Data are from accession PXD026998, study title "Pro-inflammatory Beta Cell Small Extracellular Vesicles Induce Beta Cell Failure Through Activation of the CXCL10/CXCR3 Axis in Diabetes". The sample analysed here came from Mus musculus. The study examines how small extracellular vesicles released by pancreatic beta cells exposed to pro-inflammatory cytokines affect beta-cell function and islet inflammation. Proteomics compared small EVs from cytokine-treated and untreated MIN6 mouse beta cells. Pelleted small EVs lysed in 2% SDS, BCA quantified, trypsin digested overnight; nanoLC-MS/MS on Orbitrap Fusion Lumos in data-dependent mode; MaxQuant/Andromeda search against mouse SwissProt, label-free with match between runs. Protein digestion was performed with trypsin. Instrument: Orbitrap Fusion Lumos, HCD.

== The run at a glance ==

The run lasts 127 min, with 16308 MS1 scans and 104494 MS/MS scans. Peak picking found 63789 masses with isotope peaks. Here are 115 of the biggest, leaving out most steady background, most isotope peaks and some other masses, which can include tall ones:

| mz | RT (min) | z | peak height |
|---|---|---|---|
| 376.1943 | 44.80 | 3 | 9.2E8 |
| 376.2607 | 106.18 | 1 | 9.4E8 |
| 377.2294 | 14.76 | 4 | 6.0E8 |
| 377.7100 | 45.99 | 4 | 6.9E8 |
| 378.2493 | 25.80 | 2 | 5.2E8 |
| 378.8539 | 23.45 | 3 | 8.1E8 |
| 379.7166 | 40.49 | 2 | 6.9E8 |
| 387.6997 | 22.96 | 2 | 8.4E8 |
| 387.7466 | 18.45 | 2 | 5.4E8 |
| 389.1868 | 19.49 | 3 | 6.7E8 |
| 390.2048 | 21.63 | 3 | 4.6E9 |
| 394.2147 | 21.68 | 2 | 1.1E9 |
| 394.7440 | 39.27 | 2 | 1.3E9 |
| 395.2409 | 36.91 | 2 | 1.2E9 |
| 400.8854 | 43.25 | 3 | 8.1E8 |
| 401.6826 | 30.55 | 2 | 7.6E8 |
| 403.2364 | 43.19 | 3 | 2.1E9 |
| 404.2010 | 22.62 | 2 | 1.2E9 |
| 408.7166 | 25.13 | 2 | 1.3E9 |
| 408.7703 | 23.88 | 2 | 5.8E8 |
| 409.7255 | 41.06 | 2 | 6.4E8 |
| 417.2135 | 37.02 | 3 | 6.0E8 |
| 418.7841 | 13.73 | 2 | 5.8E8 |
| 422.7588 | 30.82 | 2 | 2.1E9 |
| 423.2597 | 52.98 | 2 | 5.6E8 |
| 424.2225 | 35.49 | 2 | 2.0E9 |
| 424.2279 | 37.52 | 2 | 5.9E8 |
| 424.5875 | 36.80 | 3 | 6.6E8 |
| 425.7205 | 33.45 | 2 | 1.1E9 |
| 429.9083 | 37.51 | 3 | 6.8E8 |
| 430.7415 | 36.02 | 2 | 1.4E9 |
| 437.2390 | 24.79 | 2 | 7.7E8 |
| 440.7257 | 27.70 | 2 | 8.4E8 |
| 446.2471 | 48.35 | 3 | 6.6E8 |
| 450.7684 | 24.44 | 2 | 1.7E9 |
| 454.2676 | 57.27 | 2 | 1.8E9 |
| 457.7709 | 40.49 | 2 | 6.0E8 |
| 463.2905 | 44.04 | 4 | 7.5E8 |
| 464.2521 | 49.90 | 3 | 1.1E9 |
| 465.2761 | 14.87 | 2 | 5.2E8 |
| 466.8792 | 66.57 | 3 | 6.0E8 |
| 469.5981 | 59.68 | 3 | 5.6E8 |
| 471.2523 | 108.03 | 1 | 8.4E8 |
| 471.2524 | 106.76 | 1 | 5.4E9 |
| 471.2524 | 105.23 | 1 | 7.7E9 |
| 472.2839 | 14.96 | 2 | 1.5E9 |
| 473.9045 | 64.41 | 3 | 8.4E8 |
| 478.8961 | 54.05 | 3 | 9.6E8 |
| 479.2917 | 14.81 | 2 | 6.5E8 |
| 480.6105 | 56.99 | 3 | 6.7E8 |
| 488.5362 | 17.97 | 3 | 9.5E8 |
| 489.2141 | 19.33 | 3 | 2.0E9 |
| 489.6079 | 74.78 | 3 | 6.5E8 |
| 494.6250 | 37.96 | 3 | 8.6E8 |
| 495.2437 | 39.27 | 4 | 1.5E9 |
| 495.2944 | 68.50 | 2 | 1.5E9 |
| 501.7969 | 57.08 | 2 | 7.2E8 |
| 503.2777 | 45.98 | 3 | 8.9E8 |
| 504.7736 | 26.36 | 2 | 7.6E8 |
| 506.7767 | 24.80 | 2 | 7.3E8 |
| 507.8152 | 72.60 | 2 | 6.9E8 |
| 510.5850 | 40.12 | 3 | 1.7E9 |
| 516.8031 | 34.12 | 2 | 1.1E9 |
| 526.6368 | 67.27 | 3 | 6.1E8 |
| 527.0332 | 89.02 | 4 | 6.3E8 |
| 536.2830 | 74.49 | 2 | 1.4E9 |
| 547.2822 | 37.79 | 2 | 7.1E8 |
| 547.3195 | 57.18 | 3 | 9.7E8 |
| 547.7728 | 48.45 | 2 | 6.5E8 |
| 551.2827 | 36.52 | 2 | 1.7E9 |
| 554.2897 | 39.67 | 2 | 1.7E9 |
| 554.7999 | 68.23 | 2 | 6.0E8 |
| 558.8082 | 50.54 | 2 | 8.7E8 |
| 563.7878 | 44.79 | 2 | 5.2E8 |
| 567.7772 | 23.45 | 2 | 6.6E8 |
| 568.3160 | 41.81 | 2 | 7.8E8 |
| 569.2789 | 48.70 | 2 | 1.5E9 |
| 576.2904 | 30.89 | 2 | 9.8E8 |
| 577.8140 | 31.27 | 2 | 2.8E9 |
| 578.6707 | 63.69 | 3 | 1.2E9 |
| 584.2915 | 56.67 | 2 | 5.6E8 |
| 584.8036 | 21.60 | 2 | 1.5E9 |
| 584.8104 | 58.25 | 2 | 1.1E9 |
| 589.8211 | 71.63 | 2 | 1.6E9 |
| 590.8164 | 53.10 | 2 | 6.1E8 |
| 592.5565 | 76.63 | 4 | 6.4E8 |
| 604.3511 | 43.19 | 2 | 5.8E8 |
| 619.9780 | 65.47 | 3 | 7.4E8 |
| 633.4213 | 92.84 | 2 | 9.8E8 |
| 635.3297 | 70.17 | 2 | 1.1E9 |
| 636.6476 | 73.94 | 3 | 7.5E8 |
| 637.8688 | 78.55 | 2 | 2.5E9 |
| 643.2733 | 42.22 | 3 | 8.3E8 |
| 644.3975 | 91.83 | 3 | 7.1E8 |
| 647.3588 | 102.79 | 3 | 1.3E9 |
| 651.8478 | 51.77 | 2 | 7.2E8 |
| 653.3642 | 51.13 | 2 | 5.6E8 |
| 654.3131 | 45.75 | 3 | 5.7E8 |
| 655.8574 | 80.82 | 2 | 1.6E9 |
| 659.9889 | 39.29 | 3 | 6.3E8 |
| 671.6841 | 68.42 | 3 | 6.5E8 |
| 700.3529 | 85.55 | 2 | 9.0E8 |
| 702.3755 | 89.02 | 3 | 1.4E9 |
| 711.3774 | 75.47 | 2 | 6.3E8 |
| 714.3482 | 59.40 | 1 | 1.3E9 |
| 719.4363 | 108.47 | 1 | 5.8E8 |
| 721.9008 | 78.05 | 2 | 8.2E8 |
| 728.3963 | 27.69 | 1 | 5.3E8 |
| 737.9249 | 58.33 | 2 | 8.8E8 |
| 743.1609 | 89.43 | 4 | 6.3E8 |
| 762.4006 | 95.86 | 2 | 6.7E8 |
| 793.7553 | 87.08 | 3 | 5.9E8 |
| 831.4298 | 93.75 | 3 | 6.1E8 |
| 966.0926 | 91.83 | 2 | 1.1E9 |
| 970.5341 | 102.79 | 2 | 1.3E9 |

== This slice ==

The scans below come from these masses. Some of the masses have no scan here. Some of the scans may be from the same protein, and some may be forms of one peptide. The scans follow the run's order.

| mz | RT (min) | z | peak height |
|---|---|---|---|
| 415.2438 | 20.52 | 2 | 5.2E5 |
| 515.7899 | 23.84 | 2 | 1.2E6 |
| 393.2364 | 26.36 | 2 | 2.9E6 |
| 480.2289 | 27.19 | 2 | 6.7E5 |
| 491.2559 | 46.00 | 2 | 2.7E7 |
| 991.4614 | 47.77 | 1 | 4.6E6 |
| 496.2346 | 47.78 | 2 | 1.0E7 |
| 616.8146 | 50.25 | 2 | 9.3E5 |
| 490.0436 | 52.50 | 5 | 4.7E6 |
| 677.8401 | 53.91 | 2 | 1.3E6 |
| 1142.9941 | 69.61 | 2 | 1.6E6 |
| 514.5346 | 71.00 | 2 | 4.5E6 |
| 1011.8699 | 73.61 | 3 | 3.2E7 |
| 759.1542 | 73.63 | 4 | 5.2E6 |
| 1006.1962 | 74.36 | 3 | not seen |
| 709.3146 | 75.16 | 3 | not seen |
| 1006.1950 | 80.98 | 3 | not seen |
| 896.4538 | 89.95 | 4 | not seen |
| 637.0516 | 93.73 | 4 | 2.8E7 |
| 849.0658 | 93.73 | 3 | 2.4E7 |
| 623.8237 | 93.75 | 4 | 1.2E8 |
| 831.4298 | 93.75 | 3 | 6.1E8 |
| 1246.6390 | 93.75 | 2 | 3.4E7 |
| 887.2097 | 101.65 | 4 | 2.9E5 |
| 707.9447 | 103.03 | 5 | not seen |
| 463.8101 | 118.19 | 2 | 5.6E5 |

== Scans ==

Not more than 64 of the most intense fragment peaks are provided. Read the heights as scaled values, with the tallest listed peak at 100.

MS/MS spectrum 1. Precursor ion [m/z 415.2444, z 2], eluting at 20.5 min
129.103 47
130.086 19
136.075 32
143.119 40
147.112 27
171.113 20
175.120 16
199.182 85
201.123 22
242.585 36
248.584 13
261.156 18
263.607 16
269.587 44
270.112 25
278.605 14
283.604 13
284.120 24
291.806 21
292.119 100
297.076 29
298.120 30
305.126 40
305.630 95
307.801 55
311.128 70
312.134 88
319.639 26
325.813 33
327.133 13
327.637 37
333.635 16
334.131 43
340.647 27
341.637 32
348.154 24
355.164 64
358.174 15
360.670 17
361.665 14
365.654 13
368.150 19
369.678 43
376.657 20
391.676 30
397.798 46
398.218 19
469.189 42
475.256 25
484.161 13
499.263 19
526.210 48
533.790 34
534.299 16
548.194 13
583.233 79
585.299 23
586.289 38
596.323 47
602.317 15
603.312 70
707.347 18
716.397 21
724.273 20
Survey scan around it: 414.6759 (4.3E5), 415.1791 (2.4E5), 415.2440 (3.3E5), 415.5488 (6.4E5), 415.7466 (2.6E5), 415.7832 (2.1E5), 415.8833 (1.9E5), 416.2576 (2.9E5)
Assignment: LIQEAQK
P(correct): 45%
Not ruled out: ILQEAQK, 45%
Protein: Phosphoethanolamine/phosphocholine phosphatase (Phospho1, Q8R2H9)
Annotated peaks, assuming the first: y1-H2O 129.103, y1-NH3 130.086, y1 147.112, a2 199.182, y4 475.256, y5-H2O 585.299, y5-NH3 586.289, y5 603.312, y6 716.397

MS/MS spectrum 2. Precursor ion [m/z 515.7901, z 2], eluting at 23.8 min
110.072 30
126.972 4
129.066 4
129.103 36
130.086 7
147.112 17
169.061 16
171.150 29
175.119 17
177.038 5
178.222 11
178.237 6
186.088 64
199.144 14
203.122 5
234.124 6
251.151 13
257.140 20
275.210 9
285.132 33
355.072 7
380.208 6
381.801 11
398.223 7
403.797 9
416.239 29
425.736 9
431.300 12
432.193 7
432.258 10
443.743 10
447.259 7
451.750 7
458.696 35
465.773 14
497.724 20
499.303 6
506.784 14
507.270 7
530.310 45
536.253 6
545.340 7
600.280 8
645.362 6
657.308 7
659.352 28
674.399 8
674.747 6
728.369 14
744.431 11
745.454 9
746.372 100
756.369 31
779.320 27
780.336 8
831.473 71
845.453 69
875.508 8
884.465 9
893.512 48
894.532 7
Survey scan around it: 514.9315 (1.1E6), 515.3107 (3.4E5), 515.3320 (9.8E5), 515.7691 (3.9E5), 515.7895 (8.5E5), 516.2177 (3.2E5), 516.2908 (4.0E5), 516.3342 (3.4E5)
Assignment: HFISDGVKK
P(correct): 99%
Not ruled out: nothing close
Annotated peaks: imm(H) 110.072, y1-H2O 129.103, y1-NH3 130.086, y1 147.112, b4-H2O++ 234.124, a2 257.140, y2 275.210, b2 285.132, b3-H2O 380.208, b3 398.223, y4 431.300, y8++ 447.259, prec-H2O++ 506.784, prec-NH3++ 507.270, b5 600.280, b6 657.308, b7 756.369, y8-H2O 875.508, b8 884.465, y8 893.512

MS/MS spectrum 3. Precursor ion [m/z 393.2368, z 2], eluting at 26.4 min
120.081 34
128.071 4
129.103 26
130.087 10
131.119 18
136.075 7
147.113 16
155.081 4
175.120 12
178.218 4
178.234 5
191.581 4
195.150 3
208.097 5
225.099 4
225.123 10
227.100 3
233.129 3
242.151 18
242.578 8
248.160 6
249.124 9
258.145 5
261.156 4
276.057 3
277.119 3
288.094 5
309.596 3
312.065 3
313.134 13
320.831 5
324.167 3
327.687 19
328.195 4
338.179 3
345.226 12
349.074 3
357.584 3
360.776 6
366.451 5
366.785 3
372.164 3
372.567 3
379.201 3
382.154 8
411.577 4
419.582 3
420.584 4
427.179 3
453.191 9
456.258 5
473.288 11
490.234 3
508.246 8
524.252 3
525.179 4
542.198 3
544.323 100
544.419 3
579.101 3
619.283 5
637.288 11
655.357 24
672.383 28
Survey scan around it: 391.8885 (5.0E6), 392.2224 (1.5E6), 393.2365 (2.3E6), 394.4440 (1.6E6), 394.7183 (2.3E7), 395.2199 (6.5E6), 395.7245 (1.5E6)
Assignment: LQAQGIR
P(correct): 90%
Not ruled out: nothing close
Protein: Uridine 5'-monophosphate synthase (Umps, P13439)
Annotated peaks: y1 175.120, b2-NH3 225.123, b2 242.151, y3 345.226, y4-NH3 456.258, y4 473.288, y5 544.323, y6-NH3 655.357, y6 672.383

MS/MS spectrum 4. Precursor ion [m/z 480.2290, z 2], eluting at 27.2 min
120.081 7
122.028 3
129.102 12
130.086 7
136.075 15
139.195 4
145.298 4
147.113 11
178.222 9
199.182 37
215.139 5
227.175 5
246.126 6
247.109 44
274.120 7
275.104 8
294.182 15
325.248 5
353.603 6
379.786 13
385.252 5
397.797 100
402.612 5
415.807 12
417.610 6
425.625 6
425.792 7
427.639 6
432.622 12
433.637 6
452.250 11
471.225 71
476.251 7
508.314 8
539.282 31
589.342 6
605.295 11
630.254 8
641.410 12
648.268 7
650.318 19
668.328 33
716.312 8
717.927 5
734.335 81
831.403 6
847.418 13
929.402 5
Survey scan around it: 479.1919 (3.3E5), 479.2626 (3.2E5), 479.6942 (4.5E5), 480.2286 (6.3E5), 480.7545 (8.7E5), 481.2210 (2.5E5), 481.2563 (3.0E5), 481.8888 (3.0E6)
Assignment: QYESGTFK
P(correct): 99%
Not ruled out: nothing close
Protein: Uridine 5'-monophosphate synthase (Umps, P13439)
Annotated peaks: imm(F) 120.081, y1-H2O 129.102, y1-NH3 130.086, imm(Y) 136.075, y1 147.113, b2-H2O 274.120, b2-NH3 275.104, y2 294.182, y4 452.250, prec-H2O++ 471.225, y5 539.282, b6-H2O 648.268, y6-H2O 650.318, y6 668.328, y7 831.403

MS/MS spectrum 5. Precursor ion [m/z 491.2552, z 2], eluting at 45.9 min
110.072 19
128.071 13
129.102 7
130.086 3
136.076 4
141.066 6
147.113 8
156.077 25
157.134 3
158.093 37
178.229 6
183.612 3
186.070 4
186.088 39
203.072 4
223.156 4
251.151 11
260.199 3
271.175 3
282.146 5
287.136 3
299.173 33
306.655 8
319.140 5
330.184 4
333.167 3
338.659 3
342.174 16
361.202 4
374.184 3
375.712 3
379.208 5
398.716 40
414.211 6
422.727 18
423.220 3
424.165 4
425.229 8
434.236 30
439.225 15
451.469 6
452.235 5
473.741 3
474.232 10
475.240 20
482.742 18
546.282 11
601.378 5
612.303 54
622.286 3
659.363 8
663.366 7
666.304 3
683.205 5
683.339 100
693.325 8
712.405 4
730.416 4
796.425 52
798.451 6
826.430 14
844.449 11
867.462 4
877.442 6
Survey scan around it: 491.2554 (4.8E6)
Assignment: NALAHRYH
P(correct): 99%
Not ruled out: nothing close
Annotated peaks: imm(H) 110.072, imm(Y) 136.076, y1 156.077, a2 158.093, b2 186.088, a3 271.175, b3-NH3 282.146, b3 299.173, y4++ 306.655, y2 319.140, y5++ 342.174, y6++ 398.716, y7++ 434.236, y3 475.240, prec-NH3++ 482.742, y4 612.303, b6 663.366, y5 683.339, y6 796.425, b7 826.430, y7 867.462

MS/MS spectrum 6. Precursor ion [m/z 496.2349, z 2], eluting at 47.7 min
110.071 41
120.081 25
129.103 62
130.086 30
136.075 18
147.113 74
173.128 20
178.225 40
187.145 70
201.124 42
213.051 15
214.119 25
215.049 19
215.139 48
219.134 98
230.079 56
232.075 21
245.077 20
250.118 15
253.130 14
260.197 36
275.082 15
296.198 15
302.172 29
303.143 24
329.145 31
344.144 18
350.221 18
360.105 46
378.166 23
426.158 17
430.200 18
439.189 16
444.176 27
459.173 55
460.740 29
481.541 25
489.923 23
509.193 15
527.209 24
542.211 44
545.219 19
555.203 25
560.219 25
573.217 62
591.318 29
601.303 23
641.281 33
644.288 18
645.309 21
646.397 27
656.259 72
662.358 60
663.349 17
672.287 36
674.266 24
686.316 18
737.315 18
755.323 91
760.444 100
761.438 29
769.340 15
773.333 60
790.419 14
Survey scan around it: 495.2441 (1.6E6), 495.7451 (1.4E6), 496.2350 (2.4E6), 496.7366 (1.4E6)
Assignment: GGVDDEVTLS
P(correct): 99%
Not ruled out: nothing close
Annotated peaks: y2-H2O 201.124, b3 214.119, y2 219.134, y3-H2O 302.172, b4 329.145, int. DEV 344.144, int. DDE 360.105, b5-H2O 426.158, b5 444.176, int. VDDE 459.173, a6 545.219, b6-H2O 555.203, b6 573.217, a7 644.288, y6-H2O 645.309, b7 672.287, b8-H2O 755.323, b8 773.333

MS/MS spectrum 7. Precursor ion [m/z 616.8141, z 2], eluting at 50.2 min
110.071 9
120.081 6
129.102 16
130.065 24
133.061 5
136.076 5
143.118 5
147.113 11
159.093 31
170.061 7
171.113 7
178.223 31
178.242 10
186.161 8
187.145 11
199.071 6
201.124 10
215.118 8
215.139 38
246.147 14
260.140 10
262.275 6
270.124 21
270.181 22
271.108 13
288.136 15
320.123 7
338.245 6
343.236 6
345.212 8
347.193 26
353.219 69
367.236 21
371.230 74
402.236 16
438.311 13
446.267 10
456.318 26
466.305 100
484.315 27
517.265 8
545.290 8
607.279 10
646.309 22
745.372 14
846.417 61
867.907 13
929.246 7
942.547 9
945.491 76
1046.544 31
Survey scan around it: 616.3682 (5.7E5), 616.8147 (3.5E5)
Assignment: WTVTVEDGPTK
P(correct): 99%
Not ruled out: nothing close
Annotated peaks: y1-H2O 129.102, y1 147.113, imm(W) 159.093, a2 260.140, b2-H2O 270.124, b2 288.136, y3 345.212, y4 402.236, y5 517.265, y6 646.309, y7 745.372, y8 846.417, y9 945.491, y10 1046.544

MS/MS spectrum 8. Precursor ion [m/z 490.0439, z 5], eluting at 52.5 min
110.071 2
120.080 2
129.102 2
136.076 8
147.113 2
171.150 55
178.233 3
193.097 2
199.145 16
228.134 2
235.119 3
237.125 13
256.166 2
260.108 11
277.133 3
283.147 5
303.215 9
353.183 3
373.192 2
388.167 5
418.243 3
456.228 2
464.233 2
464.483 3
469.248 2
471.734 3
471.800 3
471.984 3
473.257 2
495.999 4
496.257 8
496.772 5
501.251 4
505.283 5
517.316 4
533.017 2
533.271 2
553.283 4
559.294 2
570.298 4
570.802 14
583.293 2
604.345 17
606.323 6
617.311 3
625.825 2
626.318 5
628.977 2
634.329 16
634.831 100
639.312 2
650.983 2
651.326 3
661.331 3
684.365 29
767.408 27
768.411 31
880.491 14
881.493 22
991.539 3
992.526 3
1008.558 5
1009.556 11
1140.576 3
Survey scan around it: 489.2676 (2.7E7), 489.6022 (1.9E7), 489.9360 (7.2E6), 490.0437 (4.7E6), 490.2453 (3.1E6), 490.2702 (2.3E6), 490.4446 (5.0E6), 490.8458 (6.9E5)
Assignment: LFENFLVDM[+15.9949]ARVC[+57.0215]NTTTDRK
P(correct): 55%
Not ruled out: nothing close
Protein: Inositol 1,4,5-trisphosphate-gated calcium channel ITPR2 (Itpr2, Q9Z329), if the peptide is right
Annotated peaks: imm(F) 120.080, y1-H2O 129.102, y1 147.113, y2 303.215, y3 418.243, y10-NH3++ 617.311, y10++ 625.825, b5 651.326, y11++ 661.331

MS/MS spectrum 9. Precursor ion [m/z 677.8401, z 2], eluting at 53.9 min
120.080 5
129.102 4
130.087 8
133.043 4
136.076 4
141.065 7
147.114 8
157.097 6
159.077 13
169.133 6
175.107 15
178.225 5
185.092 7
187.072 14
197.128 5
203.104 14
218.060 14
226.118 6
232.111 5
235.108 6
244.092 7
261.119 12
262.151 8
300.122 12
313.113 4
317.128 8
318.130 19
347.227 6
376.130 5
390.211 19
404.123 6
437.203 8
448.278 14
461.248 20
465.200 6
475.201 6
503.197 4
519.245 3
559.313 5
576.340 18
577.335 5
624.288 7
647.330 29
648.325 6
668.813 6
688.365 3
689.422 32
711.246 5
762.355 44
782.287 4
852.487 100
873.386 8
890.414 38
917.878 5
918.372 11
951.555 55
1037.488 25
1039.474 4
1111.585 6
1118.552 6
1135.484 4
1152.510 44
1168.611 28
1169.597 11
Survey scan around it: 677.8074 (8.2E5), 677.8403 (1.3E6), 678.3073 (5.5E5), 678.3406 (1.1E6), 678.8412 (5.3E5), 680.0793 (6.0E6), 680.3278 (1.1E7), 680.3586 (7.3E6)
Assignment: GEGC[+57.0215]VYLQTSLK
P(correct): 99%
Not ruled out: nothing close
Annotated peaks: y1-H2O 129.102, y1-NH3 130.087, imm(C(cam)) 133.043, imm(Y) 136.076, y1 147.114, a2 159.077, b2 187.072, b3 244.092, int. GC[+57.0215]V 317.128, y3 347.227, a4 376.130, b4 404.123, y4 448.278, a5 475.201, b5 503.197, y5-NH3 559.313, y5 576.340, y6 689.422, y7 852.487, y8 951.555, y9 1111.585, y10 1168.611

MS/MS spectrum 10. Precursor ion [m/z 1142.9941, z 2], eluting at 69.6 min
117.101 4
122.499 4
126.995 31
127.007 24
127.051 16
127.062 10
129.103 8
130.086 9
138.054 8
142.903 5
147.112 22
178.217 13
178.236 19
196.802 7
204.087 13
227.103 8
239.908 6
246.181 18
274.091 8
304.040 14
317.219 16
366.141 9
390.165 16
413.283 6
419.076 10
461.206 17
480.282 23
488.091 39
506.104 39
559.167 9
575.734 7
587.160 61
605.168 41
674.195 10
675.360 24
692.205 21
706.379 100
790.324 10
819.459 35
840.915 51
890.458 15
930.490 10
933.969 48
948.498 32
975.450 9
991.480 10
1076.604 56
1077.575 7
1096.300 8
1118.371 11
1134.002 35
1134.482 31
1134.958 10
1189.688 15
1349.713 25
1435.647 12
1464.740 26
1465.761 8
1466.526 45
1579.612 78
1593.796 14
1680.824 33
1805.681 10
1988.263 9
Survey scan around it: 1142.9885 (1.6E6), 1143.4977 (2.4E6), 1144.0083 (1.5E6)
Assignment: C[+39.9949]C[+57.0215]DSVSEDC[+57.0215]IKELPEYAVK
P(correct): 90%
Not ruled out: nothing close
Annotated peaks: y1-H2O 129.103, y1-NH3 130.086, y1 147.112, int. PE 227.103, y2 246.181, b2 304.040, y3 317.219, int. PEY 390.165, b3 419.076, int. PEYA 461.206, y4 480.282, b4-H2O 488.091, b4 506.104, b5-H2O 587.160, b5 605.168, b6-H2O 674.195, y11++ 675.360, b6 692.205, y6 706.379, y7 819.459, y14++ 840.915, y15++ 890.458, y8-H2O 930.490, y16++ 933.969, y8 948.498, y17++ 991.480, y9 1076.604, b9 1096.300, prec-H2O++ 1134.002, prec-NH3++ 1134.482, y10 1189.688, y11 1349.713, y12 1464.740, b12 1466.526, b13 1579.612, y13 1593.796, y14 1680.824, b15 1805.681

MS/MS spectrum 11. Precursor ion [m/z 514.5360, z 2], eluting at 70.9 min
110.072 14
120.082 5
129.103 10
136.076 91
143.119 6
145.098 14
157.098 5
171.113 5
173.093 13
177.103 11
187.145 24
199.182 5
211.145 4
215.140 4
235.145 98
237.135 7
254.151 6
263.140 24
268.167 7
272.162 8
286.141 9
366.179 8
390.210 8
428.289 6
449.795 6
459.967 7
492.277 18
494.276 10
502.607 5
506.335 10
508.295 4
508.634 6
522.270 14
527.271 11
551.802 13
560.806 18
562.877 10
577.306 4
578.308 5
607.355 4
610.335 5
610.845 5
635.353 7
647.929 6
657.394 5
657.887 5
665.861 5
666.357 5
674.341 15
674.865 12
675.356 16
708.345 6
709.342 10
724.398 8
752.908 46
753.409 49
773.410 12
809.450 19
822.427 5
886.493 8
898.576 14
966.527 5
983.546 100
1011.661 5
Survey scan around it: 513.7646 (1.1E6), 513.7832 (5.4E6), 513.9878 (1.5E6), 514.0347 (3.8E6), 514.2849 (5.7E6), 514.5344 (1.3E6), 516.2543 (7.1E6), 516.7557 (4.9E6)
Assignment: no confident match
Several fragments fit a peptide of similar m/z: YVATLGVEVHPLVFHTNR (4+), giving b2 263.140, y3 390.210, y4 527.271, y5 674.341, y6 773.410, y7 886.493, y8 983.546

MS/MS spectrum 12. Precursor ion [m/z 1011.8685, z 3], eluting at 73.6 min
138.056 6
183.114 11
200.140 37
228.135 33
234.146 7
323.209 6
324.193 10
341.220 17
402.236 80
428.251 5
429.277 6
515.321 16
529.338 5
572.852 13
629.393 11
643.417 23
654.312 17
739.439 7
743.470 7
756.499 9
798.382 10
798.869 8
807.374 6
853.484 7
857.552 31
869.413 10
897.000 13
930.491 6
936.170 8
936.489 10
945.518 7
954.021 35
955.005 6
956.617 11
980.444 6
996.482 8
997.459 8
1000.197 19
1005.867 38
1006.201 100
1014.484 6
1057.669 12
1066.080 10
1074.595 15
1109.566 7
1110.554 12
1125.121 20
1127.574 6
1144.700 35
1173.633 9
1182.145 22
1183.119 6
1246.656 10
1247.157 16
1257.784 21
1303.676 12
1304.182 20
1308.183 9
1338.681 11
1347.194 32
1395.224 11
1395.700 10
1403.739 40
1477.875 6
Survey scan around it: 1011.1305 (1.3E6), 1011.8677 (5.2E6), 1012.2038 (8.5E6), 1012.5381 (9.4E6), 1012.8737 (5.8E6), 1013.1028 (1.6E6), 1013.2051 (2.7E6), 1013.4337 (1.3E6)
Assignment: QVLSNENTQLNSNNGYLSTVTIKIPASK
P(correct): 99%
Not ruled out: nothing close
Annotated peaks: a2 200.140, b2 228.135, y2 234.146, b3-H2O 323.209, b3-NH3 324.193, b3 341.220, y4 402.236, b4 428.251, y8++ 429.277, y5 515.321, y10++ 529.338, y11++ 572.852, y12++ 629.393, y6 643.417, b6-NH3 654.312, y14++ 739.439, y7 756.499, y16++ 853.484, y8 857.552, b8-NH3 869.413, y17++ 897.000, y18-NH3++ 945.518, y18++ 954.021, y9 956.617, b9-H2O 996.482, b9-NH3 997.459, prec-H2O+++ 1005.867, prec-NH3+++ 1006.201, b9 1014.484, y10 1057.669, y20-NH3++ 1066.080, y20++ 1074.595, b10-H2O 1109.566, b10-NH3 1110.554, y21++ 1125.121, b10 1127.574, y11 1144.700, y22-NH3++ 1173.633, y22++ 1182.145, y23++ 1246.656, y23++ isotope 1247.157, y12 1257.784, y24++ 1303.676, y24++ isotope 1304.182, b24-NH3++ 1308.183, y25-NH3++ 1338.681, y25++ 1347.194, y26-NH3++ 1395.224, y26++ 1403.739, y14 1477.875

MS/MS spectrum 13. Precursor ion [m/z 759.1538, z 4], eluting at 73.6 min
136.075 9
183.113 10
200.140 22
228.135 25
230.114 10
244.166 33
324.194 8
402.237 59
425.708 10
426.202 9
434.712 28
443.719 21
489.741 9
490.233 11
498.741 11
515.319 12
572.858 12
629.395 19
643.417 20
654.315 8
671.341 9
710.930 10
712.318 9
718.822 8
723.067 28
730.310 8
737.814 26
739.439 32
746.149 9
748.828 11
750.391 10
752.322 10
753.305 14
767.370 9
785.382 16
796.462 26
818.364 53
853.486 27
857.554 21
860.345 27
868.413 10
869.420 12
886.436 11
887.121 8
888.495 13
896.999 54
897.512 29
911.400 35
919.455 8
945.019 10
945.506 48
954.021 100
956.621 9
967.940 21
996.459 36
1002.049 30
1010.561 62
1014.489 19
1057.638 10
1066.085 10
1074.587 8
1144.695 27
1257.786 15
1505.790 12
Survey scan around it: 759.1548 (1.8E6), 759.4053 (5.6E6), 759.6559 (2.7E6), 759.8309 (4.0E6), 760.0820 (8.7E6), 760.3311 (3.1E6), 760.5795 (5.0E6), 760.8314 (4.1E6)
The same neutral mass as scan 12, in a different charge state and at about the same time. Recurring here: scan 12's y11++, y12, y12++, y14++, y16++, y17++, y18++ and y20++.
Assignment: QVLSNENTQLNSNNGYLSTVTIKIPASK
P(correct): 99%
Not ruled out: nothing close
Annotated peaks: imm(Y) 136.075, a2 200.140, b2 228.135, int. TQ 230.114, b3-NH3 324.194, y4 402.237, y5 515.319, y11++ 572.858, y12++ 629.395, y6 643.417, b6-NH3 654.315, b6 671.341, y13++ 710.930, y14++ 739.439, b7-H2O 767.370, b7 785.382, y15++ 796.462, y16++ 853.486, y8 857.554, b8-H2O 868.413, b8 886.436, y17-NH3++ 888.495, y17++ 896.999, y18-H2O++ 945.019, y18-NH3++ 945.506, y18++ 954.021, y9 956.621, y19-NH3++ 1002.049, y19++ 1010.561, b9 1014.489, y20-NH3++ 1066.085, y20++ 1074.587, y11 1144.695, y12 1257.786

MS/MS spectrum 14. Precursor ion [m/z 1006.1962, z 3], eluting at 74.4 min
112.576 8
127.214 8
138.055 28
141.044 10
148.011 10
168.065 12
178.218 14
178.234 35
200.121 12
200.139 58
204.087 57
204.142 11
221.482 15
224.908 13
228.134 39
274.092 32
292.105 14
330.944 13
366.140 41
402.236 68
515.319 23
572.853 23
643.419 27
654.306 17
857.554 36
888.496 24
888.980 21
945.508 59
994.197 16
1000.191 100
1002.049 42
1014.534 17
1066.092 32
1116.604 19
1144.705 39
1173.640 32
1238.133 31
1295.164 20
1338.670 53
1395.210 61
Assignment: QVLSNENTQLNSN[-17.0265]NGYLSTVTIKIPASK
P(correct): 30%
Not ruled out: QVLSNENTQLNSNN[-17.0265]GYLSTVTIKIPASK, 30%; QVLSNENTQLN[-17.0265]SNNGYLSTVTIKIPASK, 10%
Annotated peaks, assuming the first: a2 200.139, b2 228.134, y4 402.236, y5 515.319, y11++ 572.853, y6 643.419, b6-NH3 654.306, y8 857.554, y17++ 888.496, y18++ 945.508, prec-H2O+++ 1000.191, y19++ 1002.049, y20++ 1066.092, y21++ 1116.604, y11 1144.705, y22++ 1173.640, y23++ 1238.133, y24++ 1295.164, y25++ 1338.670, y26++ 1395.210

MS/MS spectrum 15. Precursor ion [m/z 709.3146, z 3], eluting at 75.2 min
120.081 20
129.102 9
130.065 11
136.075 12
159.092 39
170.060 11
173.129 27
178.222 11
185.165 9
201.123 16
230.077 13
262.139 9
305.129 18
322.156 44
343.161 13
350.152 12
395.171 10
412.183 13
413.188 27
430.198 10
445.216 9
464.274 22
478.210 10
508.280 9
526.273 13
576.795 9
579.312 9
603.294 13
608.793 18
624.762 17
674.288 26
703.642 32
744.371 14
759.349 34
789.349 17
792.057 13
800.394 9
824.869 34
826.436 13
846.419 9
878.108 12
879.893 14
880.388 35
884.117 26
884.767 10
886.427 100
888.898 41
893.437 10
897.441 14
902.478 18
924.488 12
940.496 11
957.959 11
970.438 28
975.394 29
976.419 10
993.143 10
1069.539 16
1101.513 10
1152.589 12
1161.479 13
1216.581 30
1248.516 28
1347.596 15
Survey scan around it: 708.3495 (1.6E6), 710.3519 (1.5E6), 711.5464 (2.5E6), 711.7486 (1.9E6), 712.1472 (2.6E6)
Assignment: WYQMGIVSWGEGC[+57.0215]D[-18.0106]RDGK
P(correct): 45%
Not ruled out: WYQMGIVSWGEGC[+57.0215]DRD[-18.0106]GK, 40%
Annotated peaks, assuming the first: y1-H2O 129.102, imm(Y) 136.075, imm(W) 159.092, a2 322.156, b2 350.152, y7++ 395.171, b3 478.210, y11++ 624.762, y12++ 674.288, prec-NH3+++ 703.642, y14++ 759.349, y15++ 824.869, y16-H2O++ 879.893, y16-NH3++ 880.388, y16++ 888.898, y17++ 970.438, y9 975.394, y10 1161.479, y11 1248.516, y12 1347.596

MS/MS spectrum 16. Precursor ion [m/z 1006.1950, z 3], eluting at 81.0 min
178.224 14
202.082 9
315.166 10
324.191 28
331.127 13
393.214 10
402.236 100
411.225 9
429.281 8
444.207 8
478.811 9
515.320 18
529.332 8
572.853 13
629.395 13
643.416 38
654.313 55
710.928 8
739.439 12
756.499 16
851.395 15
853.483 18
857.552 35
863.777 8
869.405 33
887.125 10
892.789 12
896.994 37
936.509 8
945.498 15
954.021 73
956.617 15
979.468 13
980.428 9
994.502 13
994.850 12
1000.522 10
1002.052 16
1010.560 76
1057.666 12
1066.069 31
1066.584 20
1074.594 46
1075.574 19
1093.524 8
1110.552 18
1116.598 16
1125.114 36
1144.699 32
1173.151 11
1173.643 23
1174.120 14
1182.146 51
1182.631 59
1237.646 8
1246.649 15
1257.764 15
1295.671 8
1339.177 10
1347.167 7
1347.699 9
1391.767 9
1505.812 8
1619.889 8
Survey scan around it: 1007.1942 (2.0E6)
Relative to scan 12, this peptide measures about 17.02 Da lighter. Shared peaks include that scan's y14++, y16++, y17++, y18++, y20++, y21++, y22++ and y23++. Moved by the same mass: scan 12's b3 to 324.191, b4 to 411.225, b10 to 1110.552.
Assignment: [-17.0265]-QVLSNENTQLNSNNGYLSTVTIKIPASK
P(correct): 99%
Not ruled out: nothing close
Annotated peaks: int. SN 202.082, int. LSN 315.166, b3 324.191, int. SNE 331.127, b4-H2O 393.214, y4 402.236, b4 411.225, y8++ 429.281, int. LSNE 444.207, y9++ 478.811, y5 515.320, y10++ 529.332, y11++ 572.853, y12++ 629.395, y6 643.416, b6 654.313, y13++ 710.928, y14++ 739.439, y7 756.499, b8-H2O 851.395, y16++ 853.483, y8 857.552, b8 869.405, y17++ 896.994, y18-NH3++ 945.498, y18++ 954.021, y9 956.617, b9-NH3 980.428, prec-NH3+++ 1000.522, y19-NH3++ 1002.052, y19++ 1010.560, y10 1057.666, y20-NH3++ 1066.069, y20++ 1074.594, b10-NH3 1093.524, b10 1110.552, y21-NH3++ 1116.598, y21++ 1125.114, y11 1144.699, y22++ 1182.146, y23-H2O++ 1237.646, y23++ 1246.649, b25-H2O++ 1347.699

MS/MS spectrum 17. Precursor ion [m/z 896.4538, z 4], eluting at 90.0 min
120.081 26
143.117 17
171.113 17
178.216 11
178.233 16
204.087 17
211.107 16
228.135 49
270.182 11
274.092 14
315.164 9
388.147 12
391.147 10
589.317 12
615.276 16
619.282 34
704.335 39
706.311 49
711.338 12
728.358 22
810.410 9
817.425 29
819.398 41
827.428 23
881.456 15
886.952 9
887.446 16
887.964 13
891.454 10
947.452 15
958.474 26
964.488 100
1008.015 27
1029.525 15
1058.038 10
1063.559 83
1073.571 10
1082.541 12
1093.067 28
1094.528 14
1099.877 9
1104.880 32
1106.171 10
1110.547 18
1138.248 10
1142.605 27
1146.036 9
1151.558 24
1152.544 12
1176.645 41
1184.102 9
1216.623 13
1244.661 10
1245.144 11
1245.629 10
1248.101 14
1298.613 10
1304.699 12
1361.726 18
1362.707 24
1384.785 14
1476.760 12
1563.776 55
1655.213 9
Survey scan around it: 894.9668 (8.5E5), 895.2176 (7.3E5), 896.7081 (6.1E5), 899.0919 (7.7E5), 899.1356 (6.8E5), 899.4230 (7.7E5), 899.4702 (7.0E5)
Assignment: GIVPLAQSFKENEMRENLQVFGFQLSPEDMK with an M+1 precursor
P(correct): 85%
Not ruled out: nothing close
Protein: Aldo-keto reductase family 1 member C13 (Akr1c13, Q8VC28)
Annotated peaks: imm(F) 120.081, a2 143.117, b2 171.113, b3 270.182, y5 619.282, y6 706.311, y7 819.398, y8 947.452, b19++ 1093.067, y9 1094.528, y28+++ 1104.880, b20++ 1142.605, y10 1151.558, b22++ 1244.661, y11 1298.613

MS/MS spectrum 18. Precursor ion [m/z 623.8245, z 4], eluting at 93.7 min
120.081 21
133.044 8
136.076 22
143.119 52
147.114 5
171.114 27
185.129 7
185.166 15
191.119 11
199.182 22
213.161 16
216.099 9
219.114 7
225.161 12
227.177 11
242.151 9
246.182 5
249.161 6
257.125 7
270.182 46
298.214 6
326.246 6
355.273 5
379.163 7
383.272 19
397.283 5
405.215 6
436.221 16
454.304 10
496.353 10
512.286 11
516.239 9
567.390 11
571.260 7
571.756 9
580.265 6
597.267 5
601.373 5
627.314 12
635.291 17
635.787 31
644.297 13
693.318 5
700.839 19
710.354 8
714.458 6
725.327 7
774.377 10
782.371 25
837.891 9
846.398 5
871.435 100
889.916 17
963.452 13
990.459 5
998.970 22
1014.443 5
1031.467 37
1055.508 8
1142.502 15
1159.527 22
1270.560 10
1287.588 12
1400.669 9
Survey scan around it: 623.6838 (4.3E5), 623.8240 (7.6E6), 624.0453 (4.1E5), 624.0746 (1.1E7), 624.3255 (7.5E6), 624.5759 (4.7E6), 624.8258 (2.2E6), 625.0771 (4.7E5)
Assignment: GLVLIAFSQYLQQC[+57.0215]PFDEHVK
P(correct): 99%
Not ruled out: nothing close
Annotated peaks: imm(F) 120.081, imm(C(cam)) 133.044, imm(Y) 136.076, a2 143.119, y1 147.114, b2 171.114, int. IA 185.129, int. LV-CO 185.166, int. AF-CO 191.119, int. LI-CO 199.182, int. LV 213.161, int. SQ 216.099, int. AF 219.114, int. LI 227.177, int. LQ 242.151, y2 246.182, int. QQ 257.125, b3 270.182, int. LIA 298.214, int. LVL 326.246, int. SQY 379.163, int. VLIA 397.283, int. QYL 405.215, y7++ 436.221, b5 496.353, y4 512.286, y8++ 516.239, b6 567.390, y9-H2O++ 571.260, y9-NH3++ 571.756, y9++ 580.265, y5 627.314, y10-H2O++ 635.291, y10-NH3++ 635.787, y10++ 644.297, y11++ 700.839, b7 714.458, int. PFDEHV 725.327, y6 774.377, y12++ 782.371, y13-NH3++ 837.891, y13++ 846.398, y7 871.435, y14++ 889.916, y15++ 963.452, y16-NH3++ 990.459, y16++ 998.970, y8-NH3 1014.443, y8 1031.467, y17++ 1055.508, y9-NH3 1142.502, y9 1159.527, y10-NH3 1270.560, y10 1287.588, y11 1400.669

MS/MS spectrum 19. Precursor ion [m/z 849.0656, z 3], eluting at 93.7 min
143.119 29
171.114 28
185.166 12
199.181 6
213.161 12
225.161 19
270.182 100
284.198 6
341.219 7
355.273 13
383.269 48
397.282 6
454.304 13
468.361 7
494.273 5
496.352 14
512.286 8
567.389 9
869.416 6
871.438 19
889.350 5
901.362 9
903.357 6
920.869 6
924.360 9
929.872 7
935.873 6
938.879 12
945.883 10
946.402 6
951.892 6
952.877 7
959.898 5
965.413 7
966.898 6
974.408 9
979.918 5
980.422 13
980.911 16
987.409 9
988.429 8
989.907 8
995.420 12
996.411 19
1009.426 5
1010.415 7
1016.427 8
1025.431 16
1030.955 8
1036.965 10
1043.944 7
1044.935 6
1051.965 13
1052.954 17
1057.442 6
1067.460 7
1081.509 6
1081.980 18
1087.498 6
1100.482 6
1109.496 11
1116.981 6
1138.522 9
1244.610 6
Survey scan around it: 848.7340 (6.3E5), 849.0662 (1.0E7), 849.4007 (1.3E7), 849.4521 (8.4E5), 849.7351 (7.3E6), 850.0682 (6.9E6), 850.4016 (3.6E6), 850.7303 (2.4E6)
Assignment: GLVLIAFSQYLQQC[+57.0215]PFDEHVK, carrying an iron(III) ion in place of three protons (+52.911 Da) at an undetermined site
P(correct): 40%
Not ruled out: nothing close
Annotated peaks: a2 143.119, b2 171.114, int. LV-CO 185.166, int. LV 213.161, b3 270.182, a4 355.273, b4 383.269, int. VLIA 397.282, a5 468.361, y4-H2O 494.273, b5 496.352, y4 512.286, b6 567.389, y7 924.360, y15-H2O++ 980.911, y15++ 989.907, y16-H2O++ 1016.427, y16++ 1025.431, y17++ 1081.980, y18++ 1138.522

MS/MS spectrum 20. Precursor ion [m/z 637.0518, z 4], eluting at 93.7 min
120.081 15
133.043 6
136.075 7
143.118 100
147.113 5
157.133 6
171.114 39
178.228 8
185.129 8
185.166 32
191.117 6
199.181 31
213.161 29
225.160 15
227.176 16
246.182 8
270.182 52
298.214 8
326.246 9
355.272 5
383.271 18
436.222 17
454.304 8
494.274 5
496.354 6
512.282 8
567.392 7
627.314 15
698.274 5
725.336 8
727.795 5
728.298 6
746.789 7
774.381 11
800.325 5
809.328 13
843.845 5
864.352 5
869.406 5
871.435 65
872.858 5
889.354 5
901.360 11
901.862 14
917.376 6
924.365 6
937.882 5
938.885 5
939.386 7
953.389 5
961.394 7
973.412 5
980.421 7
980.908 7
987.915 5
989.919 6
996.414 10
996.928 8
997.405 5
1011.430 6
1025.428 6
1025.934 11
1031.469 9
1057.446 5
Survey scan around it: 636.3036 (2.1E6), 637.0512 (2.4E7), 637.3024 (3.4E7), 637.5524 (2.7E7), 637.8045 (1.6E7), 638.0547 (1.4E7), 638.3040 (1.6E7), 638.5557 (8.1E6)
Assignment: unassigned

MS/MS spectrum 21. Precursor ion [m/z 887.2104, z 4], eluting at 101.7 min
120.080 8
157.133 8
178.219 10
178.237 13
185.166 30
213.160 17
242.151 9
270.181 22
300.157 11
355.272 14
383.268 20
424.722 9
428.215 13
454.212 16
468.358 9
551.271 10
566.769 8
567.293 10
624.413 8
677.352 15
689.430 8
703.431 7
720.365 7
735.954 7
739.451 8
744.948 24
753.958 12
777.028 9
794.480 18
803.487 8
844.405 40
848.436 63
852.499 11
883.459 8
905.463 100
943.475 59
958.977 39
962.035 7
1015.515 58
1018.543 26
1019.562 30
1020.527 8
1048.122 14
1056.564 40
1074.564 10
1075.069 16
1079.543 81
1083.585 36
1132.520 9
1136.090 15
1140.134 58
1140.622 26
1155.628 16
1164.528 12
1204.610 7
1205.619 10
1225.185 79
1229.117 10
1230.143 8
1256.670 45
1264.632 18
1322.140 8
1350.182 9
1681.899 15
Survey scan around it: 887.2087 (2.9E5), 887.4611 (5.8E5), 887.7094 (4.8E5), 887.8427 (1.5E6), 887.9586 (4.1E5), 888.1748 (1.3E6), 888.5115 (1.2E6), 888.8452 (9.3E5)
Assignment: KETNLC[+57.0215]LSADVSEARELLQLADALGPSIC[+57.0215]MLK
P(correct): 90%
Not ruled out: nothing close
Protein: Uridine 5'-monophosphate synthase (Umps, P13439)
Annotated peaks: int. ALG 242.151, int. LAD 300.157, y7++ 424.722, int. QLAD 428.215, y4 551.271, b10++ 566.769, b18+++ 677.352, y7 848.436, y8 905.463, b17++ 958.977, b18++ 1015.515, y9 1018.543, b19++ 1079.543, b10 1132.520, b20++ 1136.090, y11 1204.610, y11 isotope 1205.619, b22++ 1229.117, b23++ 1264.632
Probably co-isolated: IVGLIQDLKPNTITVLVNYLC[+57.0215]FK (3+), giving b2 213.160, b3 270.181, b4 383.268, y3 454.212, y4 567.293, b6 624.413, y6 844.405, y7 943.475, y9 1155.628, y10 1256.670, y14 1681.899

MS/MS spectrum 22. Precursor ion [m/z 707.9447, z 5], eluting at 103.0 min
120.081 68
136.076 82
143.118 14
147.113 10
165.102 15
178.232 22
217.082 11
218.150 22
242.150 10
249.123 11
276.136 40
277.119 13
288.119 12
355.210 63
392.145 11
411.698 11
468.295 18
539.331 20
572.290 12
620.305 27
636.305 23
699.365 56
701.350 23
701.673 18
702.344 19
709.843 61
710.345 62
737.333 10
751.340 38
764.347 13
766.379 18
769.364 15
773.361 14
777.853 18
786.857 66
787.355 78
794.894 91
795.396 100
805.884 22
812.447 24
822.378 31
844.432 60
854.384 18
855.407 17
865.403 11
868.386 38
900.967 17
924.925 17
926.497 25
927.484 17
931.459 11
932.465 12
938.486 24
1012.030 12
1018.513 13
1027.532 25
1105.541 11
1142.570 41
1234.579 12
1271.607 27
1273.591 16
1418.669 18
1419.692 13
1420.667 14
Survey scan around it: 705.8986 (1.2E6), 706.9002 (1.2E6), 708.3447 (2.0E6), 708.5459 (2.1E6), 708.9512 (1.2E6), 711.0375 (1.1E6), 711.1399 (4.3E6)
Assignment: PMTLGYWDIRGLAHAIRLLLEYTGSSYEEK with an iron(III) ion in place of three protons (+52.911 Da) (unlocalised)
P(correct): 30%
Not ruled out: nothing close
Protein: Glutathione S-transferase Mu 4 (Gstm4, Q8R5I6), if the peptide is right
Annotated peaks: imm(Y) 136.076, y1 147.113, y12++ 709.843, y12++ isotope 710.345, y13++ 766.379, y14++ 844.432, b15++ 868.386, y15++ 900.967, b16++ 924.925, y16-H2O++ 927.484, y12 1418.669

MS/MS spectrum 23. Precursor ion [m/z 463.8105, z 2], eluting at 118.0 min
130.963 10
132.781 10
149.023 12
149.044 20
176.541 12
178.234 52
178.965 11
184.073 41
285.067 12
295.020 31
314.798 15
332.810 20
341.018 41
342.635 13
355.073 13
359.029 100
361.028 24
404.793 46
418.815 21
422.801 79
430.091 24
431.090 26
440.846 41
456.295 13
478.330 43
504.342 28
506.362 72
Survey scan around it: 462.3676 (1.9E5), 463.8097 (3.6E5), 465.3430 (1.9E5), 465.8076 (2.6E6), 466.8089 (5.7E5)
Assignment: no reliable match

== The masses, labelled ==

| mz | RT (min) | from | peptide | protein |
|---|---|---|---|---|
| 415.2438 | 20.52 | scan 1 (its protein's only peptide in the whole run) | LIQEAQK (I or L uncertain) | Phospho1 (rests on one peptide) |
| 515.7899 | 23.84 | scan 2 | HFISDGVKK | - |
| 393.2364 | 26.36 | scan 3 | LQAQGIR | Umps |
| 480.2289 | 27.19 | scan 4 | QYESGTFK | Umps |
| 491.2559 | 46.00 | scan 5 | NALAHRYH | - |
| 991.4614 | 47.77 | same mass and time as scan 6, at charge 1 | GGVDDEVTLS | - |
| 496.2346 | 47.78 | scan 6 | GGVDDEVTLS | - |
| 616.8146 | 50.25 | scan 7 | WTVTVEDGPTK | - |
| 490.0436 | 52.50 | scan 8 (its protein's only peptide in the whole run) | LFENFLVDM[+15.9949]ARVC[+57.0215]NTTTDRK (uncertain) | Itpr2, if the peptide is right (rests on one peptide) |
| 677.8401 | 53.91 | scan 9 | GEGC[+57.0215]VYLQTSLK | - |
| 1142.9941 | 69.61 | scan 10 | C[+39.9949]C[+57.0215]DSVSEDC[+57.0215]IKELPEYAVK | - |
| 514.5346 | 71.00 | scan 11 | unassigned | - |
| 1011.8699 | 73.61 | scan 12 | QVLSNENTQLNSNNGYLSTVTIKIPASK | - |
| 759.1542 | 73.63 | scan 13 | QVLSNENTQLNSNNGYLSTVTIKIPASK | - |
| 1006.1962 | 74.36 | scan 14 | QVLSNENTQLNSN[-17.0265]NGYLSTVTIKIPASK (only a guess) | - |
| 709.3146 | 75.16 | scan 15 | WYQMGIVSWGEGC[+57.0215]D[-18.0106]RDGK (site uncertain) | - |
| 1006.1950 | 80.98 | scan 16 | [-17.0265]-QVLSNENTQLNSNNGYLSTVTIKIPASK | - |
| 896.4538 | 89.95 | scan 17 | GIVPLAQSFKENEMRENLQVFGFQLSPEDMK with an M+1 precursor | Akr1c13 |
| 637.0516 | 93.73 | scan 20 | unassigned | - |
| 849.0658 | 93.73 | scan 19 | GLVLIAFSQYLQQC[+57.0215]PFDEHVK + an iron(III) ion in place of three protons (+52.911 Da) (site open) (only a guess) | - |
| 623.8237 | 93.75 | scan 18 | GLVLIAFSQYLQQC[+57.0215]PFDEHVK | - |
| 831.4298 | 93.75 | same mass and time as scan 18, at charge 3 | GLVLIAFSQYLQQC[+57.0215]PFDEHVK | - |
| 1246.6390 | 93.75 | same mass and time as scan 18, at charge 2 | GLVLIAFSQYLQQC[+57.0215]PFDEHVK | - |
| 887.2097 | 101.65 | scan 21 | KETNLC[+57.0215]LSADVSEARELLQLADALGPSIC[+57.0215]MLK | Umps |
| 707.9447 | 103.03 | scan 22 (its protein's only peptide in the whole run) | PMTLGYWDIRGLAHAIRLLLEYTGSSYEEK and an iron(III) ion in place of three protons (+52.911 Da), position not fixed by the fragments (only a guess) | Gstm4, if the peptide is right (rests on one peptide) |
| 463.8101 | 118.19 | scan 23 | unassigned | - |

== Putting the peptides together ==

- Scans 3, 4 and 21: 3 peptides of Uridine 5'-monophosphate synthase (Umps, P13439). These scans cover residues 163-169, 250-281 and 325-332 of its 481 residues.